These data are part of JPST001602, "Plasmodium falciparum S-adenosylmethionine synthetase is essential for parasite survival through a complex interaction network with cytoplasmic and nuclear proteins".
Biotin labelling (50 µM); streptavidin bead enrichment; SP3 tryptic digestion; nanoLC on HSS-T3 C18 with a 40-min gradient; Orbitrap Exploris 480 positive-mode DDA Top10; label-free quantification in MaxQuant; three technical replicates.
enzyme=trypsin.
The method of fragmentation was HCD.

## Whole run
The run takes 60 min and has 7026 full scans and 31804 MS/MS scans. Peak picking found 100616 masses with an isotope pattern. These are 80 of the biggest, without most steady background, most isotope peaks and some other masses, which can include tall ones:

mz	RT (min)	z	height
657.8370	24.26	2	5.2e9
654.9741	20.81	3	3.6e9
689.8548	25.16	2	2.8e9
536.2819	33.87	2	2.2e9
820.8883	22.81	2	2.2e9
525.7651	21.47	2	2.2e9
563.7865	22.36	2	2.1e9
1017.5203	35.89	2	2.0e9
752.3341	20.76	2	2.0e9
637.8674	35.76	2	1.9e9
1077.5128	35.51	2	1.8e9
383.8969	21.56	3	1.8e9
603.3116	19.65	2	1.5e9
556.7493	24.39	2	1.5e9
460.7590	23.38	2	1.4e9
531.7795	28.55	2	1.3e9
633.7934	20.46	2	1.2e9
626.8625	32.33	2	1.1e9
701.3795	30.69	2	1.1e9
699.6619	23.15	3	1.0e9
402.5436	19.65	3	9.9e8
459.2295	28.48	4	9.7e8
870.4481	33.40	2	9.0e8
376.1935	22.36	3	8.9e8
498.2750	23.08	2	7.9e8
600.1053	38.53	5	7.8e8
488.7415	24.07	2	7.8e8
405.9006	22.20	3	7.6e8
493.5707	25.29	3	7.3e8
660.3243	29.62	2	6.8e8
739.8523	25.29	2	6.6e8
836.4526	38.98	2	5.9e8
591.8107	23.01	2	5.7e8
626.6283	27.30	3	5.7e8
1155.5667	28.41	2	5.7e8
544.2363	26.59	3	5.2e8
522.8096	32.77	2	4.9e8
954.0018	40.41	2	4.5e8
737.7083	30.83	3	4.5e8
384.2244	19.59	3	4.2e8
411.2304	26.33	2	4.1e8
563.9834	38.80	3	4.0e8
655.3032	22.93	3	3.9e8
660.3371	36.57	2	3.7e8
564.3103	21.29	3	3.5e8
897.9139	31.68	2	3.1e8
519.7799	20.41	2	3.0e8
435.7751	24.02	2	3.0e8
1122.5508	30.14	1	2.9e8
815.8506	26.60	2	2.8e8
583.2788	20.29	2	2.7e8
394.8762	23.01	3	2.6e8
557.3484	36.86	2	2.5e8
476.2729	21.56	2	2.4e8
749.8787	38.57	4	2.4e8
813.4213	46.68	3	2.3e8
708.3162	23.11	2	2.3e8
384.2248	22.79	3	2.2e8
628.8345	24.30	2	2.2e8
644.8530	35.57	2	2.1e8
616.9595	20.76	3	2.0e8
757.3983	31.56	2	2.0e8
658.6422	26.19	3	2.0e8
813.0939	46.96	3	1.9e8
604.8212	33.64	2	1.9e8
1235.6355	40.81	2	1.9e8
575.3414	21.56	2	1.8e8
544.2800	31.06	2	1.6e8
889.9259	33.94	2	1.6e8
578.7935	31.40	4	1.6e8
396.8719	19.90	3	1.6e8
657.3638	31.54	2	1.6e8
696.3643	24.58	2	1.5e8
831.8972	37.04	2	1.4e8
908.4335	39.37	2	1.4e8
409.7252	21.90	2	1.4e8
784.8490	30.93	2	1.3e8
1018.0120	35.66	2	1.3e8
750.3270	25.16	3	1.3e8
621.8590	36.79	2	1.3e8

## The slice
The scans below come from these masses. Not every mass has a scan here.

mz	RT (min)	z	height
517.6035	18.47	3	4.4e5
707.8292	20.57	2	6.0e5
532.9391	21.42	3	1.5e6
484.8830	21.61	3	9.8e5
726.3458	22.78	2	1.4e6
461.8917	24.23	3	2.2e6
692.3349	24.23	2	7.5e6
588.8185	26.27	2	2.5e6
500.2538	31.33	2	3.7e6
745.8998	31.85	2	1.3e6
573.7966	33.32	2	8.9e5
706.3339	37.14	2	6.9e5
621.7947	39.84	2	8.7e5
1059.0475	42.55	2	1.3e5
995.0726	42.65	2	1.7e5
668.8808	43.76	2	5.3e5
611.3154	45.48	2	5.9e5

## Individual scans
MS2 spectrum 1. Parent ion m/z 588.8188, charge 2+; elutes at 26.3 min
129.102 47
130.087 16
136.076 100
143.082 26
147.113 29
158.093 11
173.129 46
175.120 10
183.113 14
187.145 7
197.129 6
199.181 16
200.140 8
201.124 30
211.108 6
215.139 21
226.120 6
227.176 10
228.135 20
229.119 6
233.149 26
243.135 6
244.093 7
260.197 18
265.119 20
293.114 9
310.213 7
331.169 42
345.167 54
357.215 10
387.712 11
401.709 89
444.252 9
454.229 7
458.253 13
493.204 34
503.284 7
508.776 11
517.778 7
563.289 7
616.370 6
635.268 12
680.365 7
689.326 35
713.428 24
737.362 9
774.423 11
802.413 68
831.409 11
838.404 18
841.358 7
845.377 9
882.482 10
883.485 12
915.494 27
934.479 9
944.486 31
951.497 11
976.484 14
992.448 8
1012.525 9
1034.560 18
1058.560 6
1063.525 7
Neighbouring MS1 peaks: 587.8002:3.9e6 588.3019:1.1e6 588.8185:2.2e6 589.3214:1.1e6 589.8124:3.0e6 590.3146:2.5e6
Ion assignments: 143.082 b2, 215.139 y2-H2O, 233.149 y2, 508.776 y9-H2O++, 517.778 y9++, 635.268 b6, 831.409 b8, 944.486 b9, 1034.560 y9
Plausible peptides:
* AAPEEHPVLLT: 0.30
* other: 0.70

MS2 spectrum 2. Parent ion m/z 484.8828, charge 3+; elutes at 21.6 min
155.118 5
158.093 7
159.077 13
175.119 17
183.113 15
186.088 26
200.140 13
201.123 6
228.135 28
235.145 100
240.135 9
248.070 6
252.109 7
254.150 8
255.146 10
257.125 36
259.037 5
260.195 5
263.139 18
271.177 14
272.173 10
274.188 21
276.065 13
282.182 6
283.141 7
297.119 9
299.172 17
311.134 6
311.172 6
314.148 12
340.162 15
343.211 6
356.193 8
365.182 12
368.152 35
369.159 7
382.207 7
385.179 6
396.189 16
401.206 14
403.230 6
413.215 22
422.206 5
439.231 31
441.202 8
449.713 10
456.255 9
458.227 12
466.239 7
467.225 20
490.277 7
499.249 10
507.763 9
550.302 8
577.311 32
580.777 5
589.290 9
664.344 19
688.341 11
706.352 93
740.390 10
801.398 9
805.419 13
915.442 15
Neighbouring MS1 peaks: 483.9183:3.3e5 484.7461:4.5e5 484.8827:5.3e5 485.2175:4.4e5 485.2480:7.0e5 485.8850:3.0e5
Ion assignments: 158.093 y1-NH3, 175.119 y1, 248.070 a2, 274.188 y2, 276.065 b2, 401.206 y6++, 403.230 y3, 449.713 y7-NH3++, 458.227 y7++, 499.249 y8-NH3++, 507.763 y8++, 550.302 y4, 580.777 y9-NH3++, 589.290 y9++, 664.344 y5, 801.398 y6, 915.442 y7
Plausible peptides:
* DC[Carbamidomethyl]YVNHNFEVR: 0.99
Likely co-fragmented peptide: YVESFAPR (2+), giving 263.139 b2, 272.173 y2, 343.211 y3, 490.277 y4, 577.311 y5, 706.352 y6, 805.419 y7

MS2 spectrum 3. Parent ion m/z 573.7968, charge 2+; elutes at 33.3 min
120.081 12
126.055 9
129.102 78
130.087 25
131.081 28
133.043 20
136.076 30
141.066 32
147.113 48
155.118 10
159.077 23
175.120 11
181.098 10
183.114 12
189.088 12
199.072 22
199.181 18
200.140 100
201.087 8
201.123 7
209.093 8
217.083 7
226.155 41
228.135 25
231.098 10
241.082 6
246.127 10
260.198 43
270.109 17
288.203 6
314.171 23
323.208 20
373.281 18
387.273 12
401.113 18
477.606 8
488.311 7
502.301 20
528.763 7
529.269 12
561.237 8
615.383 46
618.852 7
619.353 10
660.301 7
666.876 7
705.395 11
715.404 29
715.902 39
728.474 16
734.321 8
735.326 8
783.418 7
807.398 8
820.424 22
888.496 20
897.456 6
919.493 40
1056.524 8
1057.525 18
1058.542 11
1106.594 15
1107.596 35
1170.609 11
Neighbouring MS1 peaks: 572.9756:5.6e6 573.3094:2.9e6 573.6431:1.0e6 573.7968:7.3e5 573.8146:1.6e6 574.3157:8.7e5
Ion assignments: 133.043 C(cam) immonium, 175.120 y1, 231.098 a2, 241.082 b2-H2O, 288.203 y2, 387.273 y3, 401.113 b3-H2O, 502.301 y4, 615.383 y5, 728.474 y6, 888.496 y7
Plausible peptides:
* EEC[Carbamidomethyl]ILDVIR: 0.90
Likely co-fragmented peptide: NIVDMSNLIK (2+), giving 147.113 y1, 228.135 b2, 260.198 y2, 373.281 y3, 660.301 b6, 705.395 y6, 820.424 y7, 919.493 y8

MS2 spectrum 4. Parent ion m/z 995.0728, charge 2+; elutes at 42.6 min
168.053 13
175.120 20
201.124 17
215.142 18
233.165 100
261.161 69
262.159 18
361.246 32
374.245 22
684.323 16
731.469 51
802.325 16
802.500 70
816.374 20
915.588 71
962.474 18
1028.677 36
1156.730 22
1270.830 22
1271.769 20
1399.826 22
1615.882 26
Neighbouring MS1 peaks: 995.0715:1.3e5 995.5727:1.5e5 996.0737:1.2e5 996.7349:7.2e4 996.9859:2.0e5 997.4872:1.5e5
Ion assignments: 201.124 internal LS, 233.165 a2, 261.161 b2, 361.246 y3, 374.245 b3, 731.469 y7, 802.500 y8, 816.374 b7-NH3, 915.588 y9, 1028.677 y10, 1156.730 y11, 1399.826 y13, 1615.882 y15
Plausible peptides:
* FILSEENQIIASGLILTK: 0.99

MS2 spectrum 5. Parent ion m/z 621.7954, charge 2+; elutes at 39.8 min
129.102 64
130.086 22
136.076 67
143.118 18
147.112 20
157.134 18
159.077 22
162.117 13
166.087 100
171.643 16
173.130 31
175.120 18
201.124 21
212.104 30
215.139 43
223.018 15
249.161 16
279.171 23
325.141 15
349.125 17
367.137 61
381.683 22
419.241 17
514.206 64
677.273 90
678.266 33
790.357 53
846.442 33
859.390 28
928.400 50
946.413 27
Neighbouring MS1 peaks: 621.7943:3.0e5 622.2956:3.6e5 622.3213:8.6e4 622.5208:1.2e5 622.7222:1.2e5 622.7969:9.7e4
Ion assignments: 136.076 Y immonium, 166.087 y1, 173.130 internal IS-CO, 201.124 internal IS, 279.171 y2, 349.125 b3-H2O, 367.137 b3, 514.206 b4, 677.273 b5, 790.357 b6, 946.413 b8-H2O
Plausible peptides:
* DNHFYISSIF: 0.99

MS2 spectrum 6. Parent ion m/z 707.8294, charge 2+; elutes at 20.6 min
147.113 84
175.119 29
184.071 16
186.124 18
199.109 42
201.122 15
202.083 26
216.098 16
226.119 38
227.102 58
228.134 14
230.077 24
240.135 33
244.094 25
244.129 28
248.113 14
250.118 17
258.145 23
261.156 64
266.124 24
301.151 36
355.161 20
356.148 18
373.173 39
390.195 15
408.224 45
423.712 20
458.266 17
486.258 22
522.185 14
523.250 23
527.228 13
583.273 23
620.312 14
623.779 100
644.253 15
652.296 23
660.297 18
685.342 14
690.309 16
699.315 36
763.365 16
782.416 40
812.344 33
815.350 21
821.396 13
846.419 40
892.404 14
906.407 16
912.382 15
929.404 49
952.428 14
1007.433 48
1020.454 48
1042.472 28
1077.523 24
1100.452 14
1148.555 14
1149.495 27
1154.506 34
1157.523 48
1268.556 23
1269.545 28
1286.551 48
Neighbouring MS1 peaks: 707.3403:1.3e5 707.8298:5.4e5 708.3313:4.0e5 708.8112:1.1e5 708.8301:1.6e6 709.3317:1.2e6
Ion assignments: 147.113 y1, 228.134 internal IN, 240.135 b2-H2O, 244.129 y2-NH3, 258.145 b2, 261.156 y2, 355.161 b3-H2O, 356.148 b3-NH3, 373.173 b3, 408.224 y3, 486.258 b4, 522.185 internal NYED, 523.250 y4, 583.273 b5-NH3, 652.296 y5, 699.315 p-NH3++, 763.365 b6, 815.350 y6, 892.404 b7, 912.382 y7-NH3, 929.404 y7, 1007.433 b8, 1042.472 y8, 1154.506 b9, 1157.523 y9, 1268.556 b10, 1269.545 y10-NH3, 1286.551 y10
Plausible peptides:
* KEDINYEDFNK: 0.99

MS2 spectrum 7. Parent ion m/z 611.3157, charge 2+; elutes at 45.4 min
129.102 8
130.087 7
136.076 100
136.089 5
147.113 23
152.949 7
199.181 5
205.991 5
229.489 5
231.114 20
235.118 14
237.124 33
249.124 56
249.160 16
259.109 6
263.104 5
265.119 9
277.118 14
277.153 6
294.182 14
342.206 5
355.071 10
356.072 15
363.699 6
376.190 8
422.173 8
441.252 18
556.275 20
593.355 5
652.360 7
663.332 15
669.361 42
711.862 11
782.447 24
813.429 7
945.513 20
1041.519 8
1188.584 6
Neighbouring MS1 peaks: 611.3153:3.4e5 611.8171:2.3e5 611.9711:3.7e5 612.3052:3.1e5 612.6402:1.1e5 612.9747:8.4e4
Ion assignments: 129.102 y1-H2O, 130.087 y1-NH3, 136.076 Y immonium, 147.113 y1, 249.124 a2, 259.109 b2-H2O, 263.104 internal DF, 277.118 b2, 277.153 y2-NH3, 294.182 y2, 342.206 internal IID, 376.190 internal IDF, 422.173 b3-H2O, 441.252 y3, 556.275 y4, 669.361 y5, 782.447 y6, 945.513 y7
Plausible peptides:
* EFYIIDFFK: 0.99

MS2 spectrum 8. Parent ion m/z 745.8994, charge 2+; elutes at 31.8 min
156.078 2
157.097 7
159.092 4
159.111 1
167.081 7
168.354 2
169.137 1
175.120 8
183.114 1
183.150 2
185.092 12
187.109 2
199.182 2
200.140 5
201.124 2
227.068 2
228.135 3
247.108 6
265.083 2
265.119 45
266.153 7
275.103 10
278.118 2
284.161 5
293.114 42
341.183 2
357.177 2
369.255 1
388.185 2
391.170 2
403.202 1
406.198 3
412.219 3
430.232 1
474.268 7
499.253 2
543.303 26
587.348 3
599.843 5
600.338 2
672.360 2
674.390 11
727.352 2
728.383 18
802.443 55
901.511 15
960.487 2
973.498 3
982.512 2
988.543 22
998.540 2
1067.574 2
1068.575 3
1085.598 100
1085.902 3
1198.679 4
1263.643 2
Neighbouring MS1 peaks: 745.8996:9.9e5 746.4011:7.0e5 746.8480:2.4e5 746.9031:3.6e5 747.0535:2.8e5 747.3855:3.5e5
Ion assignments: 157.097 internal VG, 167.081 internal PS-H2O, 175.120 y1, 183.114 internal SI-H2O, 185.092 internal PS, 187.109 internal SV, 201.124 internal SI, 228.135 internal VGA, 265.119 a2, 266.153 internal PSV-H2O, 275.103 b2-H2O, 284.161 internal PSV, 293.114 b2, 341.183 internal PSVG, 388.185 b3-H2O, 406.198 b3, 412.219 internal PSVGA, 474.268 y4, 499.253 internal PSVGAS, 543.303 y11++, 587.348 y5, 599.843 y12++, 674.390 y6, 802.443 y8, 901.511 y9, 988.543 y10, 1068.575 y11-NH3, 1085.598 y11, 1198.679 y12
Plausible peptides:
* EYLPSVGASIGIER: 0.99

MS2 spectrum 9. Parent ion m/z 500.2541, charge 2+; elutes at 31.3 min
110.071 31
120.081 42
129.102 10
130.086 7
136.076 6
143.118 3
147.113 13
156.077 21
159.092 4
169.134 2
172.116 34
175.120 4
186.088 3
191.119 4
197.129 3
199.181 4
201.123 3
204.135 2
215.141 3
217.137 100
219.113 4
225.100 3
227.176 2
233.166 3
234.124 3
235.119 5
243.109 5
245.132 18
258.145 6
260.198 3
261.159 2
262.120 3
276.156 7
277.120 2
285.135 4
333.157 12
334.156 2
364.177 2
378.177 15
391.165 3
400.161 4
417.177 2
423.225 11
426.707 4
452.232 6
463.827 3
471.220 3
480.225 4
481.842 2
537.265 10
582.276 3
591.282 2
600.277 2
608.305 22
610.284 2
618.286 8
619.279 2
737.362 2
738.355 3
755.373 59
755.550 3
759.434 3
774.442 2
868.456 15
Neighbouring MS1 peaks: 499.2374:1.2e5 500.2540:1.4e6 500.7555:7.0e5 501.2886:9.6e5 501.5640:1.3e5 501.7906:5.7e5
Ion assignments: 120.081 F immonium, 129.102 y1-H2O, 130.086 y1-NH3, 147.113 y1, 186.088 internal AN, 191.119 internal FA-CO, 217.137 a2, 219.113 internal FA, 233.166 internal LF-CO, 234.124 internal NF-CO, 245.132 b2, 258.145 y2-H2O, 261.159 internal LF, 262.120 internal NF, 276.156 y2, 277.120 internal FE, 333.157 internal FAN, 423.225 y3, 480.225 internal FANF, 537.265 y4, 591.282 y5-NH3, 608.305 y5, 737.362 y6-H2O, 755.373 y6, 868.456 y7
Plausible peptides:
* MLFANFEK: 0.99

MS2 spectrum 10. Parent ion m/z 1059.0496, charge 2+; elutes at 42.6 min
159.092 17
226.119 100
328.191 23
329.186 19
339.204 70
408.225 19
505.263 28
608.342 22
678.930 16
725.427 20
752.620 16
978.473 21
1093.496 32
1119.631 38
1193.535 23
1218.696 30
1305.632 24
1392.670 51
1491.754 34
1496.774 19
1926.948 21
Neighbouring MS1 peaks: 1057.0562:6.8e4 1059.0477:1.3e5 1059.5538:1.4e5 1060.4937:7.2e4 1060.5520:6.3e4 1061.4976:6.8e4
Ion assignments: 226.119 b2, 339.204 b3, 408.225 b4-H2O, 505.263 y4, 608.342 b6-H2O, 725.427 b7, 978.473 y8, 1093.496 y9, 1305.632 y11, 1392.670 y12, 1491.754 y13
Plausible peptides:
* PQISSLVSLVDNMDITQEK: 0.90

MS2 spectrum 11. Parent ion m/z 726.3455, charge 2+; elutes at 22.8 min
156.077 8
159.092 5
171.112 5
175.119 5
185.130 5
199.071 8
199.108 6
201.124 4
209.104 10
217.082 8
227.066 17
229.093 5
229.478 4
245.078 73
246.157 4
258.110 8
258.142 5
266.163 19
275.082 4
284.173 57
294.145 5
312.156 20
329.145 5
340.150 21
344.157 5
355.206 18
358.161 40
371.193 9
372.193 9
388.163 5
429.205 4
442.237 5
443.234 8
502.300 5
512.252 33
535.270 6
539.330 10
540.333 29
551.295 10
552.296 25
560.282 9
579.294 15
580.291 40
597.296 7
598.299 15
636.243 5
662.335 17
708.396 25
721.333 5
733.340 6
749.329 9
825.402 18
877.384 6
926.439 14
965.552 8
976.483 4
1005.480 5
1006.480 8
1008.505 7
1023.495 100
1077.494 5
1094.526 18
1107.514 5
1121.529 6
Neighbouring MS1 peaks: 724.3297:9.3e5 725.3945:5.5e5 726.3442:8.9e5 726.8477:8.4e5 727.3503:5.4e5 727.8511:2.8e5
Ion assignments: 171.112 internal PT-CO, 185.130 internal IA, 199.108 internal PT, 217.082 a2, 227.066 b2-H2O, 245.078 b2, 258.142 y2-NH3, 275.082 internal C[Carbamidomethyl]N, 340.150 b3-H2O, 358.161 b3, 429.205 b4, 502.300 y4, 512.252 y8++, 636.243 internal PTYC[Carbamidomethyl]N, 662.335 y5, 749.329 internal PTYC[Carbamidomethyl]NL, 825.402 y6, 926.439 y7, 1005.480 y8-H2O, 1006.480 y8-NH3, 1023.495 y8, 1077.494 y9-NH3, 1094.526 y9
Plausible peptides:
* EDIAPTYC[Carbamidomethyl]NLQK: 0.99

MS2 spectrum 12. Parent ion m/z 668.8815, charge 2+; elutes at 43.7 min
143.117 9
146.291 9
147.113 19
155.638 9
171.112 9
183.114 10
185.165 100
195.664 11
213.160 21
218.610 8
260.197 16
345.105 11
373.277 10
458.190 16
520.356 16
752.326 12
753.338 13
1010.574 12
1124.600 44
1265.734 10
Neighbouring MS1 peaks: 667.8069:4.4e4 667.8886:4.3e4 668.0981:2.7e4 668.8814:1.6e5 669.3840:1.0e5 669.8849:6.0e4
Ion assignments: 147.113 y1, 185.165 a2, 213.160 b2, 260.197 y2, 345.105 internal DDN, 373.277 y3, 458.190 internal DDNI, 1124.600 y9
Plausible peptides:
* LVDDNIFFILK: 0.99

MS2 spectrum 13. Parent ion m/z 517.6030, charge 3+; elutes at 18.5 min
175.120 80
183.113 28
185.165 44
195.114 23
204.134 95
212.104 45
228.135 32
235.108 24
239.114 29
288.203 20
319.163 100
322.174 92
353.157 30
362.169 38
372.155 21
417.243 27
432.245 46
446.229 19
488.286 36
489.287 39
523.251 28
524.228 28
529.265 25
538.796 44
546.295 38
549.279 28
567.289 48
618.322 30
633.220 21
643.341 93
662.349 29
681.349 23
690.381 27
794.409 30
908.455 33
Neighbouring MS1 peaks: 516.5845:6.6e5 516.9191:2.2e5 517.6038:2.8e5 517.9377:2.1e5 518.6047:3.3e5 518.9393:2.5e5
Ion assignments: 204.134 y2, 212.104 internal NP, 228.135 b2, 239.114 internal TH, 319.163 y3, 322.174 y6++, 353.157 internal NTH, 432.245 y4, 529.265 y5-NH3, 546.295 y5, 549.279 b5-H2O, 567.289 b5, 643.341 y6, 662.349 y12++, 794.409 b7, 908.455 b8
Plausible peptides:
* INTHTINNPNIN[Deamidated]GK: 0.99

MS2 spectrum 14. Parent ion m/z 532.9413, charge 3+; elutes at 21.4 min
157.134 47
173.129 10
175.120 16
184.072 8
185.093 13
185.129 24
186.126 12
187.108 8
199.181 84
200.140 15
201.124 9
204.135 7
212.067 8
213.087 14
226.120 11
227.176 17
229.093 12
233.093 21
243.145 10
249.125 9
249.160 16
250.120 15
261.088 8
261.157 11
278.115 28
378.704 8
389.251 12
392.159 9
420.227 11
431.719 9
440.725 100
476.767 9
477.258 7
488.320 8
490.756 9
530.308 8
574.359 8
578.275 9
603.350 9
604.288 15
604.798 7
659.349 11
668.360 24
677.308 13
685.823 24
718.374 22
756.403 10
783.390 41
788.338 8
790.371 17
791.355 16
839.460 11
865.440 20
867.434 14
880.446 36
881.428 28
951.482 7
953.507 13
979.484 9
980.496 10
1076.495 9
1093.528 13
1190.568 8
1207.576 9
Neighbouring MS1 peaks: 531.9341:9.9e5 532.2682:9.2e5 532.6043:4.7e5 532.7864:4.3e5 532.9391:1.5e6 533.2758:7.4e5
Ion assignments: 199.181 a2, 227.176 b2, 389.251 y3, 392.159 internal YNN, 488.320 y4, 603.350 y5, 604.288 y10++, 677.308 y11-NH3++, 685.823 y11++, 718.374 y6, 865.440 y7, 979.484 y8, 980.496 y8 isotope, 1076.495 y9-NH3, 1093.528 y9, 1207.576 y10
Plausible peptides:
* IIYNNNFDDVNKK: 0.98

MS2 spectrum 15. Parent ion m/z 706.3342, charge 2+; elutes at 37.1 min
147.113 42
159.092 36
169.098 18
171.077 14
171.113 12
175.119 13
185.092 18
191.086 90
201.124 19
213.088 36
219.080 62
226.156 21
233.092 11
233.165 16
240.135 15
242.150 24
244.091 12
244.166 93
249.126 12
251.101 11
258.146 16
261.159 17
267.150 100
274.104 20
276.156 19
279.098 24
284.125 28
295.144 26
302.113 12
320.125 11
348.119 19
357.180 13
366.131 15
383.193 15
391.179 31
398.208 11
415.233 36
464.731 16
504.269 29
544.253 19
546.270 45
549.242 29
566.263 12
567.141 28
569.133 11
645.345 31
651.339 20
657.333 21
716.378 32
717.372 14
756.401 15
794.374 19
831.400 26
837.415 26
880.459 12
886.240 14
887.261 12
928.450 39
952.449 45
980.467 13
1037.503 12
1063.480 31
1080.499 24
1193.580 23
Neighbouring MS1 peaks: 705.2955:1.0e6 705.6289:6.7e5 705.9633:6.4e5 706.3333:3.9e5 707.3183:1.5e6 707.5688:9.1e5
Ion assignments: 147.113 y1, 159.092 W immonium, 191.086 a2, 219.080 b2, 258.146 y2-H2O, 276.156 y2, 357.180 internal LQD, 391.179 y3, 504.269 y4, 651.339 y5, 837.415 y6, 952.449 y7, 1063.480 y8-NH3, 1080.499 y8, 1193.580 y9
Plausible peptides:
* SMLQDWFIDEK: 0.99

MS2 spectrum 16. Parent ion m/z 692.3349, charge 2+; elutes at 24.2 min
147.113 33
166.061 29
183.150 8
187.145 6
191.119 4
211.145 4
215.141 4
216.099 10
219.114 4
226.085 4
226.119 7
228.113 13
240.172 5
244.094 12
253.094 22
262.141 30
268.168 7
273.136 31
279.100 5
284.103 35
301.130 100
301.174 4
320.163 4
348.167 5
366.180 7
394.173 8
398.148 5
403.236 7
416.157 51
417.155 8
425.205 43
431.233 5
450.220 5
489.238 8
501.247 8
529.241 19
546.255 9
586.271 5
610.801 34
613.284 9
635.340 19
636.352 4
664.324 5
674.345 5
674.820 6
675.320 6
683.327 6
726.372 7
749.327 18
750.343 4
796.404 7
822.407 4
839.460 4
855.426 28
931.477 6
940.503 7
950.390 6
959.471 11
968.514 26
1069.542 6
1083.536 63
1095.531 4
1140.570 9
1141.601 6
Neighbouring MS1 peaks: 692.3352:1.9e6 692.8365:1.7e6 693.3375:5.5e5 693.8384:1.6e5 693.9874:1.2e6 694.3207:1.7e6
Ion assignments: 147.113 y1, 183.150 internal PI-CO, 211.145 internal PI, 253.094 internal HD, 262.141 y2, 268.168 internal GPI, 273.136 a2, 279.100 internal YD, 301.130 b2, 366.180 internal HDL, 398.148 b3-H2O, 416.157 b3, 425.205 y3, 431.233 internal LYGP, 489.238 internal PIYD, 501.247 a4, 529.241 b4, 610.801 y10++, 635.340 y5, 683.327 p-H2O++, 749.327 b6, 855.426 y7, 959.471 b8, 968.514 y8, 1083.536 y9
Plausible peptides:
* YHDLYGPIYDK: 0.99

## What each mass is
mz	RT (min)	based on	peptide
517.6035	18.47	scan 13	INTHTINNPNIN[Deamidated]GK
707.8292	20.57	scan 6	KEDINYEDFNK
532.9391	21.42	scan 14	IIYNNNFDDVNKK
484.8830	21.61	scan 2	DC[Carbamidomethyl]YVNHNFEVR
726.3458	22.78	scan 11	EDIAPTYC[Carbamidomethyl]NLQK
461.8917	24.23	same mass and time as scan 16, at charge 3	YHDLYGPIYDK
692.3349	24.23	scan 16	YHDLYGPIYDK
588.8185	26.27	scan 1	AAPEEHPVLLT (only a guess)
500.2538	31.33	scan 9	MLFANFEK
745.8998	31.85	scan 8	EYLPSVGASIGIER
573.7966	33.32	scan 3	EEC[Carbamidomethyl]ILDVIR
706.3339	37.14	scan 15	SMLQDWFIDEK
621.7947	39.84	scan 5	DNHFYISSIF
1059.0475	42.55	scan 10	PQISSLVSLVDNMDITQEK
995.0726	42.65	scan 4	FILSEENQIIASGLILTK
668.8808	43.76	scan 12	LVDDNIFFILK
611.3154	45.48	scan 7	EFYIIDFFK